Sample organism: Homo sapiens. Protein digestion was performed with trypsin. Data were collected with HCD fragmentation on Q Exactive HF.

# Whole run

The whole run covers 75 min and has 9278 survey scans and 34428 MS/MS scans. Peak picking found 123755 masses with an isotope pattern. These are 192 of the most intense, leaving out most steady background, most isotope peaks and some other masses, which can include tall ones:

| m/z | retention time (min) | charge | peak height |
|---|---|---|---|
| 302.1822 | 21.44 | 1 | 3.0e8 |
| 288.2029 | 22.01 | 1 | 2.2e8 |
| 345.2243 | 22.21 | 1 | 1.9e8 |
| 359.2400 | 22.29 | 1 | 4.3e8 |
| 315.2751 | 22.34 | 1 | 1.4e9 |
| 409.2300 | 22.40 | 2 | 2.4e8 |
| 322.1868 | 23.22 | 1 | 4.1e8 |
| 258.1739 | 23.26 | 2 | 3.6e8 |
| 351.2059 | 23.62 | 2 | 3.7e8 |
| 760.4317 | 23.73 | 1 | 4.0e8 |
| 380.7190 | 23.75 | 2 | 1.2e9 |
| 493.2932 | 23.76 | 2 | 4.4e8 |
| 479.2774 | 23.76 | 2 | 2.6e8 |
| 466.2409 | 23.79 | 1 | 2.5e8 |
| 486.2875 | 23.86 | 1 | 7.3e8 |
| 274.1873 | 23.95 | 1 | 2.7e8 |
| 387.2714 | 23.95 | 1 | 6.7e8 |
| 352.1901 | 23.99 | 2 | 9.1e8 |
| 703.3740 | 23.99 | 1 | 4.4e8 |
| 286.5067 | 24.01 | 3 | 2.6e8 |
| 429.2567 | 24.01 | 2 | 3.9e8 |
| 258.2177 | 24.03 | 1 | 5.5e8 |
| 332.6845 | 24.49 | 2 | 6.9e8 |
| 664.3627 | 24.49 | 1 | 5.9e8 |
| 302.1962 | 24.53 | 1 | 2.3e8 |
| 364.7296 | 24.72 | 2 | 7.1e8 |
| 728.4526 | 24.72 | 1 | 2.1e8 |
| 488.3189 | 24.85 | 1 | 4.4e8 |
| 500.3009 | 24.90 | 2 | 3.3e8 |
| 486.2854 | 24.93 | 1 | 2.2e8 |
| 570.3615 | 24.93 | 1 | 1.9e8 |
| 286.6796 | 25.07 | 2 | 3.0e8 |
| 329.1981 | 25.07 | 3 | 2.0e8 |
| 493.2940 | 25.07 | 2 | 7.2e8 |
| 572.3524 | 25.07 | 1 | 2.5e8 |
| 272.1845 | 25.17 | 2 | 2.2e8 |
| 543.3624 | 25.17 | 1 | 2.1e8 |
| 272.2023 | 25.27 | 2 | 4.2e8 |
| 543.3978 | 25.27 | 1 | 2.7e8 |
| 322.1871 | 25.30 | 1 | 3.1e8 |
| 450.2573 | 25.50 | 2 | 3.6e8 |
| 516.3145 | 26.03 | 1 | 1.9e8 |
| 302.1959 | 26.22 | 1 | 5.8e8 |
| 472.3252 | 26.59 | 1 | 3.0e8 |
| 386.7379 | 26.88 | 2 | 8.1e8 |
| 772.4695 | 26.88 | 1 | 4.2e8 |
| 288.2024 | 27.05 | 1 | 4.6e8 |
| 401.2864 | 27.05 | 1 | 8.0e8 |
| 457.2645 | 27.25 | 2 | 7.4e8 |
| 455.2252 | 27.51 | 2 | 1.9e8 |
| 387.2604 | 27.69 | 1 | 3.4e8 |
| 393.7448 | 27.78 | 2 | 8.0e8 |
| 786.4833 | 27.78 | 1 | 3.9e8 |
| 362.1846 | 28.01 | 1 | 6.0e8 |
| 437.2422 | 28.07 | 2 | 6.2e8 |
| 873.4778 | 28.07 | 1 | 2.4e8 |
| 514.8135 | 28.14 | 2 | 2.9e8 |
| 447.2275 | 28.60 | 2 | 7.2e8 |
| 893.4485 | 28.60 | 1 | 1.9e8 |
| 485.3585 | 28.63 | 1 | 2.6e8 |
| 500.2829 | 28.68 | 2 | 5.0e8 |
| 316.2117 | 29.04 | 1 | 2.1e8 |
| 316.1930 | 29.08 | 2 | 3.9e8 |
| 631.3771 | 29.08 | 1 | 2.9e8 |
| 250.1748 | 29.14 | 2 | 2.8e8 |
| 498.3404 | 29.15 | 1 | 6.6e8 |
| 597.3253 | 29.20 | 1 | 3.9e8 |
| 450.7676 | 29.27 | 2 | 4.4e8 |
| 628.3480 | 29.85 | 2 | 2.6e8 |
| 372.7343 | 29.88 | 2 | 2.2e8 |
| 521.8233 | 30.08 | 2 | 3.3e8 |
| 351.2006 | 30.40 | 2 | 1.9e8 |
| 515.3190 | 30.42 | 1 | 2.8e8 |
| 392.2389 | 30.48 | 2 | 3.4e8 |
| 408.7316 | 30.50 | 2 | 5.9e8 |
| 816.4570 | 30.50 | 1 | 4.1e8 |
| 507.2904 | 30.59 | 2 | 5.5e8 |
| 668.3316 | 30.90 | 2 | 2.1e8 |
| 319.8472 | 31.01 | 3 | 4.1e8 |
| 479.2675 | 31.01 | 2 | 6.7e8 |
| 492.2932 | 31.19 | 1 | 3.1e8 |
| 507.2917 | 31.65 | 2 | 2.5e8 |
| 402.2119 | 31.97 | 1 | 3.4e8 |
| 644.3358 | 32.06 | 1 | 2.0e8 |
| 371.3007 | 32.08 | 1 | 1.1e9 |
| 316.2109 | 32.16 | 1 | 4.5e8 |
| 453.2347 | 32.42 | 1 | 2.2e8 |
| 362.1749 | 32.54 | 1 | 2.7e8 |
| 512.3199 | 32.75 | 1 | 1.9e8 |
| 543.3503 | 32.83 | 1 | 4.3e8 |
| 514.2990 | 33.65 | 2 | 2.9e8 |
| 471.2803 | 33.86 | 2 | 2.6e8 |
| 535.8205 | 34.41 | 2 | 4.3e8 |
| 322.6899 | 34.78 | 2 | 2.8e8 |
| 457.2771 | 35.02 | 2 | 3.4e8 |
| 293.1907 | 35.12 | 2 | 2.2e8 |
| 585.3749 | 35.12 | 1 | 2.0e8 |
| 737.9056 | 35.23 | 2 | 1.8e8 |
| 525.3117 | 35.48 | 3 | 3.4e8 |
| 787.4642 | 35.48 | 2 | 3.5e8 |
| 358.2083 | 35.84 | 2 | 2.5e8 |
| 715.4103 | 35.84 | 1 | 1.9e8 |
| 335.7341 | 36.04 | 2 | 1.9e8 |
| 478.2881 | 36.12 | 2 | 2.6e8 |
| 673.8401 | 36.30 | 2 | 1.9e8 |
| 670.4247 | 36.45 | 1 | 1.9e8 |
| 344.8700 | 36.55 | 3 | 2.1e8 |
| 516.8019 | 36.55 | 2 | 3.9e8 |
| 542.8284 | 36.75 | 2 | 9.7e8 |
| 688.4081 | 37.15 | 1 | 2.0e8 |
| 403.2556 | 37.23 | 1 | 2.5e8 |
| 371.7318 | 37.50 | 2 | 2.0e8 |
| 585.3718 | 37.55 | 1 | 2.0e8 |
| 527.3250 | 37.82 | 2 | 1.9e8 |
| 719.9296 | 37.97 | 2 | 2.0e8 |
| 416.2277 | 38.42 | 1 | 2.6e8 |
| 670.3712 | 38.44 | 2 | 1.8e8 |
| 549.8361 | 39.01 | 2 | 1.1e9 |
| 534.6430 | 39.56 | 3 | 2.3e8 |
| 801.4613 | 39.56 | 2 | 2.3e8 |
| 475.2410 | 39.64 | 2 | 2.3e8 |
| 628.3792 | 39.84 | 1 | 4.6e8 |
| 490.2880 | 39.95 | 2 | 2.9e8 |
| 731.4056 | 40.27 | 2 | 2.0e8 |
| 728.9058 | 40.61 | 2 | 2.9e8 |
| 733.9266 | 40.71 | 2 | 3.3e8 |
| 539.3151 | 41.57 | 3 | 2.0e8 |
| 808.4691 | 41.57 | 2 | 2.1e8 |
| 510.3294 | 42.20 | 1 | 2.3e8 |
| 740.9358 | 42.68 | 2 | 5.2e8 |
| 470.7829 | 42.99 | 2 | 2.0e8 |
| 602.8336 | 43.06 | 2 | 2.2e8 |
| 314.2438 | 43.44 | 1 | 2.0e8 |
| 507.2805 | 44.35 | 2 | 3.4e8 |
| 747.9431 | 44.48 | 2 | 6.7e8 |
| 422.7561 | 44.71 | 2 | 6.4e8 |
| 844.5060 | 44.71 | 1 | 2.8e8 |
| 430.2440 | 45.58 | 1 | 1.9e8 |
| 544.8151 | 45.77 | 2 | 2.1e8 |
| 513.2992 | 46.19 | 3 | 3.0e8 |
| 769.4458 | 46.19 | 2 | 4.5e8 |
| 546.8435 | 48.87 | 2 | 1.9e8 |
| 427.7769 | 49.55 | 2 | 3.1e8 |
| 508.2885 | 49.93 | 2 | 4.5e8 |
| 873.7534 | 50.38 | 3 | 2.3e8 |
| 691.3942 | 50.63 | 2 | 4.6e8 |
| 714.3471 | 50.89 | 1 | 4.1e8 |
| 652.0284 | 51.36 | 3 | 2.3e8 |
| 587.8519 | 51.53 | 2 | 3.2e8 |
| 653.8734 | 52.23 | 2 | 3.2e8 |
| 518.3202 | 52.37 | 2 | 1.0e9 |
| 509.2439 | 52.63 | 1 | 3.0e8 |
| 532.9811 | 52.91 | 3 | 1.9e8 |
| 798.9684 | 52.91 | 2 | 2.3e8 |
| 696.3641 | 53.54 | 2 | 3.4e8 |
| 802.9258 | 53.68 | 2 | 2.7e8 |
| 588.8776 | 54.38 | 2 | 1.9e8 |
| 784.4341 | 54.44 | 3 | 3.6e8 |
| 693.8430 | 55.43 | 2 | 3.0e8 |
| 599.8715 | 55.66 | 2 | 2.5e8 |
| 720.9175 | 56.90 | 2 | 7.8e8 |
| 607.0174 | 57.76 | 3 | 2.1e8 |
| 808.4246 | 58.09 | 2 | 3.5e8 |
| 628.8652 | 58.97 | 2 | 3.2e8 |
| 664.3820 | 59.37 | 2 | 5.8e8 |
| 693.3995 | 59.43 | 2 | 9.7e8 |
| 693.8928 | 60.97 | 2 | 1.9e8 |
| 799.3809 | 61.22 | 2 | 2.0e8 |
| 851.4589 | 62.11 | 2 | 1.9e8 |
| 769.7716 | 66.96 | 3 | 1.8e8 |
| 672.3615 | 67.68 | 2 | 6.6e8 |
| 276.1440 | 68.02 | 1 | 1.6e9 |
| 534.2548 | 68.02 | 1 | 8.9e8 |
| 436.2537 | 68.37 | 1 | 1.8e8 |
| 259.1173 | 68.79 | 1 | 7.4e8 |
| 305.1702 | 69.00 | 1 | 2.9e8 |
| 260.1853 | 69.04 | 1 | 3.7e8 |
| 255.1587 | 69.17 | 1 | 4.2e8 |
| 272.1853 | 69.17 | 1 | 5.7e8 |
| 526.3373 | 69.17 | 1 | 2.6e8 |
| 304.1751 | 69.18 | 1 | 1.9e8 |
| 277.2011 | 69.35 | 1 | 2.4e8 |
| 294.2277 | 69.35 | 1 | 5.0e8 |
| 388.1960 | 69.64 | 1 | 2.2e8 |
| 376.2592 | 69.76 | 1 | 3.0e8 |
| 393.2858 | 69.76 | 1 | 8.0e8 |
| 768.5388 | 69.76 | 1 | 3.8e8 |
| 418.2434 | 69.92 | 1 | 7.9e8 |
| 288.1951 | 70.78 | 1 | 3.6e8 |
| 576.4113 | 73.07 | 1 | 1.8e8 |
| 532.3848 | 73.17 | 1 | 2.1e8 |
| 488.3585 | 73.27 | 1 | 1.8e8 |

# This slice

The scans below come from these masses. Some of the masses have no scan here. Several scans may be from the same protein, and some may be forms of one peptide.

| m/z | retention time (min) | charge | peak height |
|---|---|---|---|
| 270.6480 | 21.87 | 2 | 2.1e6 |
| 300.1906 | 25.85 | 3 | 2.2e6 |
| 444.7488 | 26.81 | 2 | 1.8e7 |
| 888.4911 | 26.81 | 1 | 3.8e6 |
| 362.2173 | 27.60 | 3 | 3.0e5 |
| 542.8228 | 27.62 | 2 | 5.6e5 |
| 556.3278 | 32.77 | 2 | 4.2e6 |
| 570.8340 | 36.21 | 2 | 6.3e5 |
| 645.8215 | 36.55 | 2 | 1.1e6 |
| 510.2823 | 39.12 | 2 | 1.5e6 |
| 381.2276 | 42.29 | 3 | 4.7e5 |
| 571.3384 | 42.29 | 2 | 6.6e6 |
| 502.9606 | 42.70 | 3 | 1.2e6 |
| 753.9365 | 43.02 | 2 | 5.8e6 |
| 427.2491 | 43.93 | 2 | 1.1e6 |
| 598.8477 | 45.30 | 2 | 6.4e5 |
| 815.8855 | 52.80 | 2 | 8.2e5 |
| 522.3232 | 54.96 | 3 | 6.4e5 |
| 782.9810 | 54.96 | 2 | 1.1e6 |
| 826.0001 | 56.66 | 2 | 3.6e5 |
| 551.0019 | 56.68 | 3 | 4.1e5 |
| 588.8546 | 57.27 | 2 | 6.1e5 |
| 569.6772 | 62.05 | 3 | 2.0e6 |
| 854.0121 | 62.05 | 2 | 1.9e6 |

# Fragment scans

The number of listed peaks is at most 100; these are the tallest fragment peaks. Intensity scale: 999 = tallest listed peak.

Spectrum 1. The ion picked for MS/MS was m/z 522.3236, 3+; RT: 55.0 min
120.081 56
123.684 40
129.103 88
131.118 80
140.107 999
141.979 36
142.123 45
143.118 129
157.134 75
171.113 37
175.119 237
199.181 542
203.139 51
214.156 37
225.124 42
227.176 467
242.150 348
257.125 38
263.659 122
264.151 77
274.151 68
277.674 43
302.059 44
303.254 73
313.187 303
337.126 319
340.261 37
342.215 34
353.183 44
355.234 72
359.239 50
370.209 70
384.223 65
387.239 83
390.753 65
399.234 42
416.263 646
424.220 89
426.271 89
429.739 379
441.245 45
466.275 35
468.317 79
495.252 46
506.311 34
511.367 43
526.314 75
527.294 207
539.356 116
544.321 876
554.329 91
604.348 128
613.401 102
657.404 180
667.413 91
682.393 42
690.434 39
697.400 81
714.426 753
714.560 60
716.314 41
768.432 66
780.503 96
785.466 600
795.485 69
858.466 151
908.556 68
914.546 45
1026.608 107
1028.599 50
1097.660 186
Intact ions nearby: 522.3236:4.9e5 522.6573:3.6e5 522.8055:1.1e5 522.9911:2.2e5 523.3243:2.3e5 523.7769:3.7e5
Matches:
1. LLLQAGK(prop)AGLQGK(prop)R | 90%
Matched peaks: 175.12 [y1] | 359.24 [y2] | 416.26 [y3] | 544.32 [y4] | 657.40 [y5] | 714.43 [y6] | 785.47 [y7] | 1026.61 [y9] | 227.18 [b2] | 340.26 [b3] | 468.32 [b4] | 539.36 [b5] | 780.50 [b7] | 390.75 [b7^2] | 426.27 [b8^2] | 908.56 [b9] | 342.22 [y2-NH3] | 399.23 [y3-NH3] | 526.31 [y4-H2O] | 527.29 [y4-NH3] | 264.15 [y4-NH3^2] | 697.40 [y6-NH3] | 768.43 [y7-NH3] | 199.18 [a2] | 143.12 [internal GL-CO] | 171.11 [internal GL] | 214.16 [internal LQ-CO] | 242.15 [internal LQ] | 257.13 [internal QAG] | 313.19 [internal LQA] | 355.23 [internal LLQ] | 370.21 [internal QGK(prop)] | 384.22 [internal AGK(prop)A] | 441.25 [internal QAGK(prop)]

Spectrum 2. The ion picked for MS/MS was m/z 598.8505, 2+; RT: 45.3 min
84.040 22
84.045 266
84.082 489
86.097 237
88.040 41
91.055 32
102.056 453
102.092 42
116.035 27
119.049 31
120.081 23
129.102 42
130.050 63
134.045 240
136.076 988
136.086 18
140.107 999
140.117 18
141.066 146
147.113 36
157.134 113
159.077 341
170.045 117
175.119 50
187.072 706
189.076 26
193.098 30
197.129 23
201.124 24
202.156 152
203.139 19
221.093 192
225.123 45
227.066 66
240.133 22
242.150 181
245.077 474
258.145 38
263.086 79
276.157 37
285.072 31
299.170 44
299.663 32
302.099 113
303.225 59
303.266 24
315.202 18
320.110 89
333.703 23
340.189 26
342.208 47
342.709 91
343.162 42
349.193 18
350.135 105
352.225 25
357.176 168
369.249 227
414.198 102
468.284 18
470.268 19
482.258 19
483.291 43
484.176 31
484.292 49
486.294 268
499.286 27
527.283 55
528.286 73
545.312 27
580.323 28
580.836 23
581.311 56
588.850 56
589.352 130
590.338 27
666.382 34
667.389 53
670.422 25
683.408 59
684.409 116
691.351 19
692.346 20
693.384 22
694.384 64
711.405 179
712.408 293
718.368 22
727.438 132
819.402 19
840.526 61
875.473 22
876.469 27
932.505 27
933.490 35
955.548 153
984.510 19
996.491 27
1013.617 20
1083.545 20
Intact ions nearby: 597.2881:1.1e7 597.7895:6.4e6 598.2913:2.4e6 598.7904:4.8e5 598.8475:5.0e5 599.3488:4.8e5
Matches:
1. GK(prop)DIGK(prop)PIEK | 85%
2. something else | 15%
Matched peaks: 147.11 [y1] | 276.16 [y2] | 486.29 [y4] | 670.42 [y5] | 727.44 [y6] | 840.53 [y7] | 955.55 [y8] | 242.15 [b2] | 357.18 [b3] | 470.27 [b4] | 527.28 [b5] | 711.41 [b6] | 129.10 [y1-H2O] | 258.15 [y2-H2O] | 468.28 [y4-H2O] | 225.12 [b2-NH3] | 694.38 [b6-NH3] | 499.29 [a5] | 683.41 [a6] | 590.34 [p-NH3^2] | 84.05 [imm E-H2O] | 84.08 [imm K-NH3] | 86.10 [imm L/I] | 88.04 [imm D] | 102.06 [imm E]

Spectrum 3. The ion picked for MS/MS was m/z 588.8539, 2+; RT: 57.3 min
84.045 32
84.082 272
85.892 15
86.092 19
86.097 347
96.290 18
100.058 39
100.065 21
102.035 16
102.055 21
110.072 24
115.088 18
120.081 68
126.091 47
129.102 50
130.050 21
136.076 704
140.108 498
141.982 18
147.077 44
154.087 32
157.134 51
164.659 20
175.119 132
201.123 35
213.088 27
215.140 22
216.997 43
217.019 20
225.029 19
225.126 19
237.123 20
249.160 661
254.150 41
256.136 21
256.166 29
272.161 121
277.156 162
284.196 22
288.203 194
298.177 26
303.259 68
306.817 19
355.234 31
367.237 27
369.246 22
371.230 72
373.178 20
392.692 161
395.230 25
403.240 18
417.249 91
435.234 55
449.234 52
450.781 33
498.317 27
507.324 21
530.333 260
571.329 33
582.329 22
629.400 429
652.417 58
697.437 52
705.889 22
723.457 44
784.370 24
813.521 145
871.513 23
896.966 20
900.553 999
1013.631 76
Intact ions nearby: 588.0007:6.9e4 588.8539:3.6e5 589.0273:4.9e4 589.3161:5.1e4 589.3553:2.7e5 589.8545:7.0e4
Matches:
1. YLSK(prop)VLELR | 90%
Matched peaks: 175.12 [y1] | 288.20 [y2] | 417.25 [y3] | 530.33 [y4] | 629.40 [y5] | 813.52 [y6] | 900.55 [y7] | 450.78 [y7^2] | 1013.63 [y8] | 507.32 [y8^2] | 277.16 [b2] | 498.32 [y8-H2O^2] | 249.16 [a2] | 201.12 [internal LS] | 254.15 [internal SK(prop)-H2O] | 272.16 [internal SK(prop)] | 284.20 [internal K(prop)V] | 371.23 [internal SK(prop)V] | 84.05 [imm E-H2O] | 86.10 [imm L/I] | 102.06 [imm E] | 136.08 [imm Y]

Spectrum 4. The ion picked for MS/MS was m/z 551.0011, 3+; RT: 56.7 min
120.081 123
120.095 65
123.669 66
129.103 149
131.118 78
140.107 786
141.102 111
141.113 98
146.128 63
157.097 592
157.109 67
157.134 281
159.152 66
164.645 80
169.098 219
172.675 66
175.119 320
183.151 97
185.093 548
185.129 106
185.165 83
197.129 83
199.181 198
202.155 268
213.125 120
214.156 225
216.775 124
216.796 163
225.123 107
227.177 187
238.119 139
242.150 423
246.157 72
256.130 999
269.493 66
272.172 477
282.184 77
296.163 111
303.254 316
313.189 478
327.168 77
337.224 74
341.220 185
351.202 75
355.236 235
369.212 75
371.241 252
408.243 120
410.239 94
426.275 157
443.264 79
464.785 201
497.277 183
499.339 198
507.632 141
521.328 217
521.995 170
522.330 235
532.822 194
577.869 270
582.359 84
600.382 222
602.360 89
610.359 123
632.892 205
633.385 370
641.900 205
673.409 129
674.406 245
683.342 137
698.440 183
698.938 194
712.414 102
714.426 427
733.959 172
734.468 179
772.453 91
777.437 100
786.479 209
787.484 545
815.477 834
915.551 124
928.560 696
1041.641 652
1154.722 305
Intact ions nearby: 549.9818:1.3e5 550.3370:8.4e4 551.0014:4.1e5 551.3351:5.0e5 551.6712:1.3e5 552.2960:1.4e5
Matches:
1. SPALQILLTNTKVPR | 99%
Matched peaks: 175.12 [y1] | 272.17 [y2] | 371.24 [y3] | 499.34 [y4] | 600.38 [y5] | 714.43 [y6] | 815.48 [y7] | 408.24 [y7^2] | 928.56 [y8] | 464.79 [y8^2] | 1041.64 [y9] | 521.33 [y9^2] | 1154.72 [y10] | 577.87 [y10^2] | 641.90 [y11^2] | 698.44 [y12^2] | 733.96 [y13^2] | 522.00 [y14^3] | 185.09 [b2] | 256.13 [b3] | 369.21 [b4] | 497.28 [b5] | 610.36 [b6] | 157.11 [y1-H2O] | 632.89 [y11-H2O^2] | 633.39 [y11-NH3^2] | 238.12 [b3-H2O] | 351.20 [b4-H2O] | 157.10 [a2] | 341.22 [a4] | 582.36 [a6] | 141.10 [internal PA-CO] | 157.13 [internal AL-CO] | 169.10 [internal PA] | 185.13 [internal AL] | 197.13 [internal VP] | 199.18 [internal IL-CO] | 214.16 [internal LQ-CO] | 227.18 [internal IL] | 242.15 [internal LQ] | 282.18 [internal PAL] | 313.19 [internal ALQ] | 355.24 [internal LQI] | 410.24 [internal PALQ] | 426.28 [internal ALQI] | 443.26 [internal NTKV] | 522.33 [y14^3 M+1] | 698.94 [y12^2 M+1]

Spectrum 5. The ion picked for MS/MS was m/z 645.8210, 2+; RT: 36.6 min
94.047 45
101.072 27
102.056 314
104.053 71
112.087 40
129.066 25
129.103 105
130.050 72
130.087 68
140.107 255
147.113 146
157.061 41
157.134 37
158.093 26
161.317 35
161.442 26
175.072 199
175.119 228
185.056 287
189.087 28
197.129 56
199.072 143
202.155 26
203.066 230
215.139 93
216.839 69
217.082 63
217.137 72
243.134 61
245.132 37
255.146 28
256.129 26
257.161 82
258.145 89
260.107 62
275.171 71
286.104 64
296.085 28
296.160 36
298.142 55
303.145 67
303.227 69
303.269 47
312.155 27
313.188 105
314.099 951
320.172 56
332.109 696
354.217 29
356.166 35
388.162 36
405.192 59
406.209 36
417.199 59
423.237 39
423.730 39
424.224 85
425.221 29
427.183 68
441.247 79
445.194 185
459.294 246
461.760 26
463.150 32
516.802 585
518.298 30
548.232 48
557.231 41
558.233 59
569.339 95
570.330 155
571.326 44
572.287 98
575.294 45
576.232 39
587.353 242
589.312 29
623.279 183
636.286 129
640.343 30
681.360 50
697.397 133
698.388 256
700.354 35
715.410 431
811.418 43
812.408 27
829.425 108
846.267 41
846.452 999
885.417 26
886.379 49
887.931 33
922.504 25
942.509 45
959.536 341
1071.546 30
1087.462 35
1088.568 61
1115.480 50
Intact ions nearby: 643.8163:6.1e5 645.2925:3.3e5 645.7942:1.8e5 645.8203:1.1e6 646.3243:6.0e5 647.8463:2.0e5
Matches:
1. DSEIMQQK(prop)QK | 90%
Matched peaks: 147.11 [y1] | 275.17 [y2] | 459.29 [y3] | 587.35 [y4] | 715.41 [y5] | 846.45 [y6] | 423.73 [y6^2] | 959.54 [y7] | 1088.57 [y8] | 203.07 [b2] | 332.11 [b3] | 445.19 [b4] | 576.23 [b5] | 129.10 [y1-H2O] | 130.09 [y1-NH3] | 257.16 [y2-H2O] | 258.15 [y2-NH3] | 569.34 [y4-H2O] | 570.33 [y4-NH3] | 698.39 [y5-NH3] | 829.43 [y6-NH3] | 942.51 [y7-NH3] | 1071.55 [y8-NH3] | 185.06 [b2-H2O] | 314.10 [b3-H2O] | 427.18 [b4-H2O] | 175.07 [a2] | 417.20 [a4] | 189.09 [internal SE-CO] | 199.07 [internal SE-H2O] | 215.14 [internal EI-CO] | 217.08 [internal SE] | 217.14 [internal IM-CO] | 243.13 [internal EI] | 245.13 [internal IM] | 260.11 [internal MQ] | 313.19 [internal QK(prop)] | 388.16 [internal MQQ] | 441.25 [internal QQK(prop)] | 572.29 [internal MQQK(prop)] | 101.07 [imm Q] | 102.06 [imm E] | 104.05 [imm M]

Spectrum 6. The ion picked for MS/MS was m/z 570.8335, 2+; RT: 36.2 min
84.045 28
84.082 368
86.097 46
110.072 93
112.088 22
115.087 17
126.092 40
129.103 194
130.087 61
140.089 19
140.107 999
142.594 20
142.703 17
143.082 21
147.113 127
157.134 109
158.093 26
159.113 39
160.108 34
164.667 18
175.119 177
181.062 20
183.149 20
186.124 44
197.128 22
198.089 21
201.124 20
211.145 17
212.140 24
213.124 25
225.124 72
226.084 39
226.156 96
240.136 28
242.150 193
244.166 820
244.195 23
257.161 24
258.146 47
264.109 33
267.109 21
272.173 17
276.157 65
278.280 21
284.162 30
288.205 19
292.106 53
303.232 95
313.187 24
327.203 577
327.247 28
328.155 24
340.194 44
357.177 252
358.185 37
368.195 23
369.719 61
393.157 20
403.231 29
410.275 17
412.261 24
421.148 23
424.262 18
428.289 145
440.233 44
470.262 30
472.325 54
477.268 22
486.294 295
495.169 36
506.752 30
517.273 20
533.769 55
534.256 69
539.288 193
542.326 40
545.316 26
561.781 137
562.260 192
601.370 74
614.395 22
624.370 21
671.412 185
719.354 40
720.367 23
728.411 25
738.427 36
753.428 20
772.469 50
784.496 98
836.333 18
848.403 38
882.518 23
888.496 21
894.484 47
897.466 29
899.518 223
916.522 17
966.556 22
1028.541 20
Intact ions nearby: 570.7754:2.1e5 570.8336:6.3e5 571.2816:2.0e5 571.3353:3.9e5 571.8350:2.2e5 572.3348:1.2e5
Against scan 2, this peptide measures about 56.03 Da lighter. The peaks in common include that scan's b2, b3, b4, y1, y2 and y4. Shifted by that mass: scan 2's y5 to 614.40, y6 to 671.41, y7 to 784.50, y8 to 899.52.
Matches:
1. GK(prop)DIGKPIEK | 90%
Matched peaks: 147.11 [y1] | 276.16 [y2] | 486.29 [y4] | 614.40 [y5] | 671.41 [y6] | 784.50 [y7] | 899.52 [y8] | 542.33 [y9^2] | 242.15 [b2] | 357.18 [b3] | 470.26 [b4] | 129.10 [y1-H2O] | 130.09 [y1-NH3] | 258.15 [y2-H2O] | 327.20 [y6-H2O^2] | 225.12 [b2-NH3] | 84.05 [imm E-H2O] | 84.08 [imm K-NH3] | 86.10 [imm L/I]

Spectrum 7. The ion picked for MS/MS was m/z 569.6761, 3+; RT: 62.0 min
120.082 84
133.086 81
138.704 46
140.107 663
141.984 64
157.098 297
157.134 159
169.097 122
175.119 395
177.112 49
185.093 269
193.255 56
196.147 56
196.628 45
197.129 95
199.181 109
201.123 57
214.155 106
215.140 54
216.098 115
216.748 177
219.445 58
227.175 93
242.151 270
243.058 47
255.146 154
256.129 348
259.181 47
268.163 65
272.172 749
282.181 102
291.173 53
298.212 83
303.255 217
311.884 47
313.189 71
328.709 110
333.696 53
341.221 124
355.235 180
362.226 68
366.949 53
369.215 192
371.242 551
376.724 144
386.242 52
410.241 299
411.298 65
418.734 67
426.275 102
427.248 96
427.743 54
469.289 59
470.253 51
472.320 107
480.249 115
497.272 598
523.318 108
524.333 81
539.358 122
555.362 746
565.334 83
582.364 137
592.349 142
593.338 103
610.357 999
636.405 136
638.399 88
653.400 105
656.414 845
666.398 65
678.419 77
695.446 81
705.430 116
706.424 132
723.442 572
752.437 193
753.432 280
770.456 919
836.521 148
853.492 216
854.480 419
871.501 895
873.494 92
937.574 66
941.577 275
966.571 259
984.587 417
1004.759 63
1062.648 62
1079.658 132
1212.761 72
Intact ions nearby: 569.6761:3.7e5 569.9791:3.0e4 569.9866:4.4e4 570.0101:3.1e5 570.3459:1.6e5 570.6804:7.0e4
Compared with scan 4, the neutral mass is about 56.03 Da heavier. The peaks in common include that scan's b2, b3, b4, b5, b6, y1, y2 and y3. Shifted by that mass: scan 4's y4 to 555.36, y5 to 656.41, y6 to 770.46, y7 to 871.50, y8 to 984.59.
Matches:
1. SPALQILLTNTK(prop)VPR | 90%
Matched peaks: 175.12 [y1] | 272.17 [y2] | 371.24 [y3] | 555.36 [y4] | 656.41 [y5] | 328.71 [y5^2] | 770.46 [y6] | 871.50 [y7] | 984.59 [y8] | 185.09 [b2] | 256.13 [b3] | 369.22 [b4] | 497.27 [b5] | 610.36 [b6] | 723.44 [b7] | 836.52 [b8] | 937.57 [b9] | 255.15 [y2-NH3] | 638.40 [y5-H2O] | 752.44 [y6-H2O] | 753.43 [y6-NH3] | 376.72 [y6-H2O^2] | 853.49 [y7-H2O] | 854.48 [y7-NH3] | 427.25 [y7-H2O^2] | 427.74 [y7-NH3^2] | 966.57 [y8-H2O] | 1079.66 [y9-H2O] | 480.25 [b5-NH3] | 592.35 [b6-H2O] | 593.34 [b6-NH3] | 705.43 [b7-H2O] | 157.10 [a2] | 341.22 [a4] | 582.36 [a6] | 695.45 [a7] | 169.10 [internal PA] | 197.13 [internal VP] | 199.18 [internal IL-CO] | 214.16 [internal LQ-CO] | 215.14 [internal LT] | 216.10 [internal TN] | 227.18 [internal IL] | 242.15 [internal LQ] | 282.18 [internal PAL] | 313.19 [internal ALQ] | 355.24 [internal LQI] | 410.24 [internal PALQ] | 426.28 [internal ALQI] | 636.41 [internal PALQIL]

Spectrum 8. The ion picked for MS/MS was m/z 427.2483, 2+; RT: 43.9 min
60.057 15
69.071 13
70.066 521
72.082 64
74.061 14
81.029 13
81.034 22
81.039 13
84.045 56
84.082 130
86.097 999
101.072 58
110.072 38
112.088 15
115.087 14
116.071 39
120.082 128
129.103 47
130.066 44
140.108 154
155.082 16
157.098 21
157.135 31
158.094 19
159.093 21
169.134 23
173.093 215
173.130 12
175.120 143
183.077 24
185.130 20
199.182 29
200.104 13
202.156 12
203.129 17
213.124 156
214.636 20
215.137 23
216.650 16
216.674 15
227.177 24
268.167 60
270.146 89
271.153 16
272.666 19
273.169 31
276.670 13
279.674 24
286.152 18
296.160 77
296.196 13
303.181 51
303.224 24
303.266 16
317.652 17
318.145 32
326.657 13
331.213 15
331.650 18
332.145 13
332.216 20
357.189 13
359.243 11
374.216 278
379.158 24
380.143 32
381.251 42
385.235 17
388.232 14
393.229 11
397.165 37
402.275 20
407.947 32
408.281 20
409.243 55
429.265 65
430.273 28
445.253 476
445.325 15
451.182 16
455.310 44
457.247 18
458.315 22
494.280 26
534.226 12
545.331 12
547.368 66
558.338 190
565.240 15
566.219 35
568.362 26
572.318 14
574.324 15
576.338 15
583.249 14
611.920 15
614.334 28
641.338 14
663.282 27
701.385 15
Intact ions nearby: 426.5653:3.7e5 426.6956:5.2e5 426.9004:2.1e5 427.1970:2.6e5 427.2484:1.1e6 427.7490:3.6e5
Matches:
1. (pyro)-QAILAAQR | 99%
Matched peaks: 175.12 [y1] | 303.18 [y2] | 374.22 [y3] | 445.25 [y4] | 558.34 [y5] | 279.67 [y5^2] | 183.08 [b2] | 296.16 [b3] | 409.24 [b4] | 158.09 [y1-NH3] | 286.15 [y2-NH3] | 357.19 [y3-NH3] | 84.05 [a1] | 155.08 [a2] | 268.17 [a3] | 381.25 [a4] | 157.14 [internal AI-CO] | 185.13 [internal AI] | 199.18 [internal IL-CO] | 200.10 [internal AQ] | 227.18 [internal IL] | 86.10 [imm L/I] | 101.07 [imm Q] | 112.09 [imm R-NH3]

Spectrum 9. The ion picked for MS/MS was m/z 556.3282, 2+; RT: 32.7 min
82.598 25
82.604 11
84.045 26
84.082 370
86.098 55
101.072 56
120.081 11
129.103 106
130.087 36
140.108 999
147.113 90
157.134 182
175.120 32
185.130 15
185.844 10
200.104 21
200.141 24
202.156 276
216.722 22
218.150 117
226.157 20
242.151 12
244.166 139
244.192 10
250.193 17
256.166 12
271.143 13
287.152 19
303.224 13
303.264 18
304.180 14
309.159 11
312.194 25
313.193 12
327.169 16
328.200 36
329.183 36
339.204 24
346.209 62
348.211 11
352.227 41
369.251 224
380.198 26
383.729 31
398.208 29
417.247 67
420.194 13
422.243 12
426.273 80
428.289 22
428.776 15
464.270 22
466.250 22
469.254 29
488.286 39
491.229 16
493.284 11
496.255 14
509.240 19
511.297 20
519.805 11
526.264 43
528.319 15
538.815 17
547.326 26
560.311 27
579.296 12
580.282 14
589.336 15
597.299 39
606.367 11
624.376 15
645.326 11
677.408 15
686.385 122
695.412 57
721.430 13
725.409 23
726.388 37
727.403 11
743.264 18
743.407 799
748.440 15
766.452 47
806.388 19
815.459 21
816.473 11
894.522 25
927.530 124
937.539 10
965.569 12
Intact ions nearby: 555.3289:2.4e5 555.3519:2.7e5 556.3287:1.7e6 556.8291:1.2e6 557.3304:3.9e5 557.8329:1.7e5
Matches:
1. (prop)-KK(prop)GPTAAQAK | 75%
2. K(prop)K(prop)GPTAAQAK | 15%
These differ only in where the modification sits.
Matched peaks (top candidate): 147.11 [y1] | 218.15 [y2] | 346.21 [y3] | 417.25 [y4] | 488.29 [y5] | 589.34 [y6] | 686.39 [y7] | 743.41 [y8] | 927.53 [y9] | 464.27 [y9^2] | 185.13 [b1] | 369.25 [b2] | 426.27 [b3] | 624.38 [b5] | 695.41 [b6] | 348.21 [b6^2] | 766.45 [b7] | 383.73 [b7^2] | 129.10 [y1-H2O] | 130.09 [y1-NH3] | 200.14 [y2-H2O] | 328.20 [y3-H2O] | 329.18 [y3-NH3] | 726.39 [y8-NH3] | 352.23 [b2-NH3] | 606.37 [b5-H2O] | 304.18 [b5-NH3^2] | 677.41 [b6-H2O] | 339.20 [b6-H2O^2] | 748.44 [b7-H2O] | 157.13 [a1] | 547.33 [p-H2O^2] | 200.10 [internal AQ] | 242.15 [internal K(prop)G] | 271.14 [internal AAQ] | 327.17 [internal GPTA] | 84.05 [imm Q-NH3] | 84.08 [imm K-NH3] | 101.07 [imm Q]

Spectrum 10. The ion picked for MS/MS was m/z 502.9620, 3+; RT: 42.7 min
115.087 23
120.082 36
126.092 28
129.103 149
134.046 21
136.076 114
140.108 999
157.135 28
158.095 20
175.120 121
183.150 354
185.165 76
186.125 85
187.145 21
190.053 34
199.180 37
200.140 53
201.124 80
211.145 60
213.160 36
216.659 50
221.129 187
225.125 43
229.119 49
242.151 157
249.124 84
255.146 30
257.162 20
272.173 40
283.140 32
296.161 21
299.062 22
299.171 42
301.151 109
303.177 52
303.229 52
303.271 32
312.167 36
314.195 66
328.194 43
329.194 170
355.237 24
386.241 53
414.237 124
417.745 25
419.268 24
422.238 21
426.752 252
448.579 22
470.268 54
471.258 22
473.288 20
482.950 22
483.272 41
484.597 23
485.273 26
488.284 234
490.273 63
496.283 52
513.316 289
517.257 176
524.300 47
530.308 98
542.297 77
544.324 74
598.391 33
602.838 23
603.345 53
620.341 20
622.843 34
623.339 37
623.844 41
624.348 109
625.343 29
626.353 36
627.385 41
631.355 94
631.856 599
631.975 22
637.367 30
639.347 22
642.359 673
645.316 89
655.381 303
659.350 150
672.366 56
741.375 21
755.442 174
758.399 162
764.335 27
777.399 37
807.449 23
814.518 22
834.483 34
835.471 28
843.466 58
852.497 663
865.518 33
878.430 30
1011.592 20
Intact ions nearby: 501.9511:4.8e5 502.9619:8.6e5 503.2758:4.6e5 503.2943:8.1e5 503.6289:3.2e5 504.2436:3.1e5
Relative to scan 6, this peptide measures about 366.21 Da heavier. Shifted by that mass: that scan's y1 to 513.32 (y4 here), y2 to 642.36 (y5 here), y4 to 852.50 (y7 here).
Matches:
1. GKDIGK(prop)PIEK(prop)GPR | 90%
Matched peaks: 175.12 [y1] | 272.17 [y2] | 329.19 [y3] | 513.32 [y4] | 257.16 [y4^2] | 642.36 [y5] | 755.44 [y6] | 852.50 [y7] | 426.75 [y7^2] | 186.13 [b2] | 301.15 [b3] | 414.24 [b4] | 471.26 [b5] | 655.38 [b6] | 328.19 [b6^2] | 865.52 [b8] | 158.10 [y1-NH3] | 255.15 [y2-NH3] | 312.17 [y3-NH3] | 624.35 [y5-H2O] | 834.48 [y7-H2O] | 835.47 [y7-NH3] | 417.75 [y7-H2O^2] | 283.14 [b3-H2O] | 637.37 [b6-H2O] | 386.24 [a4] | 627.39 [a6] | 355.24 [internal IGK(prop)]

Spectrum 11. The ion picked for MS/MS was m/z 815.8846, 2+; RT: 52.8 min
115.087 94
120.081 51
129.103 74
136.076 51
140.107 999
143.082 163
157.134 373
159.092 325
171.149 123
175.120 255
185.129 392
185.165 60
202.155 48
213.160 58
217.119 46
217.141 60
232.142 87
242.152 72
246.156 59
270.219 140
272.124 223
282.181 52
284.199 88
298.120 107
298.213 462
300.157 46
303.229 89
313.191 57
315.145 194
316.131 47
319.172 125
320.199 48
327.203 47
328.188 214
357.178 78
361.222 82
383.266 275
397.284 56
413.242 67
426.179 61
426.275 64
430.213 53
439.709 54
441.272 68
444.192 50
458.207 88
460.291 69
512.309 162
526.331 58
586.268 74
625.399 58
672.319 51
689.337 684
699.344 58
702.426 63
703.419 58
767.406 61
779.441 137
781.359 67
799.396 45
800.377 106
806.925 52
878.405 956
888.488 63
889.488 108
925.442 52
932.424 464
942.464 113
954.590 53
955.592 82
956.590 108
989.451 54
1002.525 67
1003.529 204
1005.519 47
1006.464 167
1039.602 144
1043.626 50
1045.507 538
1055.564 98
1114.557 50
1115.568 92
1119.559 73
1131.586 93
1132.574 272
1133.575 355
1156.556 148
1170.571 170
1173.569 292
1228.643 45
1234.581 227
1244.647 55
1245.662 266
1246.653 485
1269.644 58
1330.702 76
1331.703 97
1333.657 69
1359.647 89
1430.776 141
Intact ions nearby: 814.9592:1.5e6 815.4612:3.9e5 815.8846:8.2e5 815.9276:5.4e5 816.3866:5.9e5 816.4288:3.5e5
Matches:
1. AAEWQLDQPSWSGR | 99%
Matched peaks: 175.12 [y1] | 232.14 [y2] | 319.17 [y3] | 689.34 [y6] | 932.42 [y8] | 1045.51 [y9] | 1173.57 [y10] | 1359.65 [y11] | 143.08 [b2] | 272.12 [b3] | 458.21 [b4] | 586.27 [b5] | 699.34 [b6] | 672.32 [y6-NH3] | 800.38 [y7-NH3] | 115.09 [a2] | 430.21 [a4] | 357.18 [internal QLD] | 426.18 [internal EWQ-H2O] | 444.19 [internal EWQ] | 159.09 [imm W]

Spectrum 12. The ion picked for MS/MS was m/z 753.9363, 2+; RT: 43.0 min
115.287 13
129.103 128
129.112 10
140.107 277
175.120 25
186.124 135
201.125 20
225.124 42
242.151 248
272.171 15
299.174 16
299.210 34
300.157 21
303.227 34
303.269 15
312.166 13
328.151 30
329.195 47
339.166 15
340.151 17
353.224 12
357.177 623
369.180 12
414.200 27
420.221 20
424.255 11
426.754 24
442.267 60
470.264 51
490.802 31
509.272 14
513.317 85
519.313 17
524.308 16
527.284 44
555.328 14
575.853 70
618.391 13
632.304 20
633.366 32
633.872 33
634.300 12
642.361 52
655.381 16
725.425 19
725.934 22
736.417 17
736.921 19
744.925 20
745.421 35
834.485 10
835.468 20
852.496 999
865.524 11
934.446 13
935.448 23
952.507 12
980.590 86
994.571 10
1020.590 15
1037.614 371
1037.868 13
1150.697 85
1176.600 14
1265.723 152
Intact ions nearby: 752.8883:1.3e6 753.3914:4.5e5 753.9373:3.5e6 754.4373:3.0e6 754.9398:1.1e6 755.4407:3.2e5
The same neutral mass as scan 10, at another charge and at about the same time. A modification may sit on another residue here, which would move the fragments between the two sites. Recurring here: that scan's b8, y1, y2, y3, y4, y5, y7 and y7^2.
Matches:
1. GK(prop)DIGKPIEK(prop)GPR | 90%
Matched peaks: 175.12 [y1] | 272.17 [y2] | 329.20 [y3] | 513.32 [y4] | 642.36 [y5] | 852.50 [y7] | 426.75 [y7^2] | 980.59 [y8] | 490.80 [y8^2] | 1037.61 [y9] | 519.31 [y9^2] | 1150.70 [y10] | 575.85 [y10^2] | 1265.72 [y11] | 633.37 [y11^2] | 725.43 [y12^2] | 242.15 [b2] | 357.18 [b3] | 470.26 [b4] | 527.28 [b5] | 655.38 [b6] | 865.52 [b8] | 994.57 [b9] | 312.17 [y3-NH3] | 834.49 [y7-H2O] | 835.47 [y7-NH3] | 1020.59 [y9-NH3] | 225.12 [b2-NH3] | 339.17 [b3-H2O] | 340.15 [b3-NH3] | 509.27 [b5-H2O] | 424.26 [b8-H2O^2] | 442.27 [a4] | 744.93 [p-H2O^2] | 745.42 [p-NH3^2] | 186.12 [internal GK] | 299.21 [internal IGK] | 300.16 [internal K(prop)D] | 524.31 [internal PIEK(prop)] | 129.11 [imm R] | 633.87 [y11^2 M+1]

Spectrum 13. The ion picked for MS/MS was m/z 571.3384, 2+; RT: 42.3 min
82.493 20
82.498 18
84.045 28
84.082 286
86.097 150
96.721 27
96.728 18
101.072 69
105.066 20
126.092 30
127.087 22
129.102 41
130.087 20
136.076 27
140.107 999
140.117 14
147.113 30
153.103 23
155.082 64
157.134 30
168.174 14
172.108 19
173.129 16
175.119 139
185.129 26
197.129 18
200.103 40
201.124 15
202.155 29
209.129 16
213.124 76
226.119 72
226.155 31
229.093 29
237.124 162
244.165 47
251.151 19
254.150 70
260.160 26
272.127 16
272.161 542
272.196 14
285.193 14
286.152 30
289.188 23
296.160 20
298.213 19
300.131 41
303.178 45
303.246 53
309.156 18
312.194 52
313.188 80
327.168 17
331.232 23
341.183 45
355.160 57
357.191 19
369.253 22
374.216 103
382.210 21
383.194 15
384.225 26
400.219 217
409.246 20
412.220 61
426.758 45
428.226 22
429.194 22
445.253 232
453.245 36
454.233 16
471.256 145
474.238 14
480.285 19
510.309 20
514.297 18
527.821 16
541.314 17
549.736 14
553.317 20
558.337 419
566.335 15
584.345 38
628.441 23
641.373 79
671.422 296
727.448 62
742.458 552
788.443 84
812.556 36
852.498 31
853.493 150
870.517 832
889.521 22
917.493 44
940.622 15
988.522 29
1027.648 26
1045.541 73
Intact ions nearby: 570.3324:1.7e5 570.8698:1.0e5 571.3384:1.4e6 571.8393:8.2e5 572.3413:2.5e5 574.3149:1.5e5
Compared with scan 8, the neutral mass is about 288.18 Da heavier. Shared peaks include that scan's y1, y2, y3, y4 and y5. Shifted by that mass: scan 8's b2 to 471.26 (b4 here), b3 to 584.35 (b5 here).
Matches:
1. SK(prop)QAILAAQR | 90%
Matched peaks: 175.12 [y1] | 303.18 [y2] | 374.22 [y3] | 445.25 [y4] | 558.34 [y5] | 671.42 [y6] | 742.46 [y7] | 870.52 [y8] | 527.82 [y9^2] | 272.16 [b2] | 400.22 [b3] | 471.26 [b4] | 584.35 [b5] | 286.15 [y2-NH3] | 357.19 [y3-NH3] | 428.23 [y4-NH3] | 541.31 [y5-NH3] | 853.49 [y8-NH3] | 254.15 [b2-H2O] | 382.21 [b3-H2O] | 383.19 [b3-NH3] | 453.25 [b4-H2O] | 454.23 [b4-NH3] | 566.34 [b5-H2O] | 244.17 [a2] | 157.13 [internal AI-CO] | 172.11 [internal QA-CO] | 185.13 [internal AI] | 200.10 [internal QA] | 285.19 [internal K(prop)Q-CO] | 298.21 [internal AIL] | 313.19 [internal K(prop)Q] | 369.25 [internal AILA] | 384.23 [internal K(prop)QA] | 84.05 [imm Q-NH3] | 86.10 [imm L/I] | 101.07 [imm Q]

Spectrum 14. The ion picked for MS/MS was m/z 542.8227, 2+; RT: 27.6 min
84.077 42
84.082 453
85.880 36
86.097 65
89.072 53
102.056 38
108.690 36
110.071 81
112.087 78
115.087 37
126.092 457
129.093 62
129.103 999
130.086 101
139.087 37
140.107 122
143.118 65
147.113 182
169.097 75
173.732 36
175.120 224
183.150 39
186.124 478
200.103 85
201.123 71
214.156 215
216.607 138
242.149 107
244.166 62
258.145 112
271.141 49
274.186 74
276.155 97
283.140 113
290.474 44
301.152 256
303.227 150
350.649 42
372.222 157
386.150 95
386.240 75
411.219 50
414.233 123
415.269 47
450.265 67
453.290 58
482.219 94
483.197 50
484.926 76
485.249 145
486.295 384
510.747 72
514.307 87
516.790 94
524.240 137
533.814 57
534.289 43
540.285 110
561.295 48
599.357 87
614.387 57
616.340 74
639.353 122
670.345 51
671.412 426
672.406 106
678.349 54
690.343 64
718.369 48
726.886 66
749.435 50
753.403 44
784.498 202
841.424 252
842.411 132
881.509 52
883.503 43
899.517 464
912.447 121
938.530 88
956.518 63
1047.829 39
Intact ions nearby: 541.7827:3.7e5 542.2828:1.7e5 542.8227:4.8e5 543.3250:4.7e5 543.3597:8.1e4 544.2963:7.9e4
Against scan 6, the neutral mass is about 56.02 Da lighter. Shared peaks include that scan's y1, y2, y4, y5, y6, y7 and y8. Moved by the same mass, divided by the ion's charge: that scan's b2 to 186.12, b3 to 301.15, b4 to 414.23, y9^2 to 514.31.
Matches:
1. GKDIGKPIEK | 99%
Matched peaks: 147.11 [y1] | 276.16 [y2] | 486.30 [y4] | 614.39 [y5] | 671.41 [y6] | 784.50 [y7] | 899.52 [y8] | 450.27 [y8^2] | 514.31 [y9^2] | 186.12 [b2] | 301.15 [b3] | 414.23 [b4] | 599.36 [b6] | 938.53 [b9] | 129.10 [y1-H2O] | 130.09 [y1-NH3] | 258.15 [y2-H2O] | 881.51 [y8-H2O] | 169.10 [b2-NH3] | 283.14 [b3-H2O] | 386.24 [a4] | 533.81 [p-H2O^2] | 84.08 [imm K-NH3] | 86.10 [imm L/I] | 102.06 [imm E]

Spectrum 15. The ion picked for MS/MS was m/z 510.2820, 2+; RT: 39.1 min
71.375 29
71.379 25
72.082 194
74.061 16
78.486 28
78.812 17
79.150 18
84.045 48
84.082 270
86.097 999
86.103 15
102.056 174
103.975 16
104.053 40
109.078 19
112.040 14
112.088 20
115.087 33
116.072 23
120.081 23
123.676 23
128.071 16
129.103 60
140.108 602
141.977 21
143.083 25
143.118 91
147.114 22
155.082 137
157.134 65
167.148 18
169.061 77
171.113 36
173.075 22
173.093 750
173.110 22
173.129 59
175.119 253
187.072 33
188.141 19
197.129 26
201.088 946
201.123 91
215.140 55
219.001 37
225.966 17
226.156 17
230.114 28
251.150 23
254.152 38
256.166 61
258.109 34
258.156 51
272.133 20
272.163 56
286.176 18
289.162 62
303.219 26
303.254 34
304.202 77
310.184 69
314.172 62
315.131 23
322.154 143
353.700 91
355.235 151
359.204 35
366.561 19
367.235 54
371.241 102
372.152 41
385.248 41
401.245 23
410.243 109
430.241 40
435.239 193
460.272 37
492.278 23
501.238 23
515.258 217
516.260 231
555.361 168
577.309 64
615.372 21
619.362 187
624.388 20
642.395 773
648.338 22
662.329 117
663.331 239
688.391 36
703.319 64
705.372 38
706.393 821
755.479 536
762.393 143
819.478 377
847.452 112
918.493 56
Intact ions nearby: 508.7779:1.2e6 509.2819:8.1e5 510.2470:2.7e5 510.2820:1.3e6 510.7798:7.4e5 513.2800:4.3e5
Matches:
1. AEISK(prop)IM(ox)R | 90%
Matched peaks: 175.12 [y1] | 322.15 [y2] | 435.24 [y3] | 619.36 [y4] | 310.18 [y4^2] | 706.39 [y5] | 353.70 [y5^2] | 819.48 [y6] | 410.24 [y6^2] | 201.09 [b2] | 314.17 [b3] | 258.16 [y2-CH4SO] | 371.24 [y3-CH4SO] | 555.36 [y4-CH4SO] | 642.40 [y5-CH4SO] | 755.48 [y6-CH4SO] | 173.09 [a2] | 286.18 [a3] | 173.13 [internal IS-CO] | 201.12 [internal IS] | 254.15 [internal SK(prop)-H2O] | 272.16 [internal SK(prop)] | 367.24 [internal ISK(prop)-H2O] | 385.25 [internal ISK(prop)] | 84.05 [imm E-H2O] | 86.10 [imm L/I] | 102.06 [imm E] | 104.05 [imm M] | 112.09 [imm R-NH3]

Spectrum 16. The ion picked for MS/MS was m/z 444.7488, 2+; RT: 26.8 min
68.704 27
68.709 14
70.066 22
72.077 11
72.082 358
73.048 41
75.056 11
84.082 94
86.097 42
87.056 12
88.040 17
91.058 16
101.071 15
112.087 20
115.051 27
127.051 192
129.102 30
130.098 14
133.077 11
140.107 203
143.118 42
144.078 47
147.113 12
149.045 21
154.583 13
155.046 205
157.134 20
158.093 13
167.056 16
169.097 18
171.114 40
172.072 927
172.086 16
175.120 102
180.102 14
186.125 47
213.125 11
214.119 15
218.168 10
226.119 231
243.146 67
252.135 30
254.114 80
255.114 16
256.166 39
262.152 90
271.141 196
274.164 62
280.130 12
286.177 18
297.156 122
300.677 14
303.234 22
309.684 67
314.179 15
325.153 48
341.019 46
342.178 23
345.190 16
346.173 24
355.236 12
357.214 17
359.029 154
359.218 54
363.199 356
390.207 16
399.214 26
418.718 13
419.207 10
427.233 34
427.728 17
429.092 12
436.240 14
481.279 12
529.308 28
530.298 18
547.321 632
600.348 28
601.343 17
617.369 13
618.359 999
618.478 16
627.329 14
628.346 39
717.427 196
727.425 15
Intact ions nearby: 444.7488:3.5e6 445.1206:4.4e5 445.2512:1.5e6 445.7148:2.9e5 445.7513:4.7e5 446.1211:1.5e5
Matches:
1. GNVAK(prop)TSR | 90%
Matched peaks: 175.12 [y1] | 262.15 [y2] | 363.20 [y3] | 547.32 [y4] | 274.16 [y4^2] | 618.36 [y5] | 309.68 [y5^2] | 717.43 [y6] | 359.22 [y6^2] | 172.07 [b2] | 271.14 [b3] | 342.18 [b4] | 314.18 [b6^2] | 158.09 [y1-NH3] | 345.19 [y3-H2O] | 346.17 [y3-NH3] | 529.31 [y4-H2O] | 530.30 [y4-NH3] | 600.35 [y5-H2O] | 300.68 [y5-H2O^2] | 155.05 [b2-NH3] | 254.11 [b3-NH3] | 325.15 [b4-NH3] | 144.08 [a2] | 243.15 [a3] | 436.24 [p-NH3^2] | 143.12 [internal VA-CO] | 171.11 [internal VA] | 186.13 [internal NV-CO] | 214.12 [internal NV] | 256.17 [internal AK(prop)] | 286.18 [internal K(prop)T] | 355.24 [internal VAK(prop)] | 357.21 [internal AK(prop)T] | 72.08 [imm V] | 87.06 [imm N] | 112.09 [imm R-NH3]

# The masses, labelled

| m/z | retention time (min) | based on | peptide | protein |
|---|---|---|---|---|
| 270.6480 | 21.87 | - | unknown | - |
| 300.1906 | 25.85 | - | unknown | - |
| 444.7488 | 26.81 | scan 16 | GNVAK(prop)TSR | SERP1 |
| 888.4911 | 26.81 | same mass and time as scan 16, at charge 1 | GNVAK(prop)TSR | SERP1 |
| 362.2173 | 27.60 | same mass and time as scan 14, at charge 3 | GKDIGKPIEK | EDF1 |
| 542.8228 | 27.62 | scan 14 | GKDIGKPIEK | EDF1 |
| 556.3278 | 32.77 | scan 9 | (prop)-KK(prop)GPTAAQAK (site uncertain) | EDF1 |
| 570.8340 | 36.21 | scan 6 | GK(prop)DIGKPIEK | EDF1 |
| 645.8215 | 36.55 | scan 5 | DSEIMQQK(prop)QK | SERF2 |
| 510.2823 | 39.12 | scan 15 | AEISK(prop)IM(ox)R | OCIAD2 |
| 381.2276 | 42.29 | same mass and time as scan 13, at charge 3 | SK(prop)QAILAAQR | EDF1 |
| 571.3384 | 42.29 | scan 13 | SK(prop)QAILAAQR | EDF1 |
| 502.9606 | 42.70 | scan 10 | GKDIGK(prop)PIEK(prop)GPR | EDF1 |
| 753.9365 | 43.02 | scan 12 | GK(prop)DIGKPIEK(prop)GPR | EDF1 |
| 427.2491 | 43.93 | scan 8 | (pyro)-QAILAAQR | EDF1 |
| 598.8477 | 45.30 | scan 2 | GK(prop)DIGK(prop)PIEK | EDF1 |
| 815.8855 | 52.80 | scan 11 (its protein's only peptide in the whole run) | AAEWQLDQPSWSGR | NECAP2 (rests on one peptide) |
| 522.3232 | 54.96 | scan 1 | LLLQAGK(prop)AGLQGK(prop)R | MRM1 |
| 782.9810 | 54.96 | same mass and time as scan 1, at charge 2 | LLLQAGK(prop)AGLQGK(prop)R | MRM1 |
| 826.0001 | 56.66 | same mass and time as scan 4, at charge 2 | SPALQILLTNTKVPR | MVK |
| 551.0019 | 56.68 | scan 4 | SPALQILLTNTKVPR | MVK |
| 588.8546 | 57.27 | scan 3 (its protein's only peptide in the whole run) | YLSK(prop)VLELR | C15orf40 (rests on one peptide) |
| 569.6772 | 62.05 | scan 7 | SPALQILLTNTK(prop)VPR | MVK |
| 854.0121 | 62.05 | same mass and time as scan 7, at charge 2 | SPALQILLTNTK(prop)VPR | MVK |

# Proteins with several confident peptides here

- Scans 2, 6, 8, 9, 10, 12, 13 and 14: 5 peptides of Endothelial differentiation-related factor 1 (EDF1, O60869). These scans cover residues 14-33 and 134-146 of its 148 residues.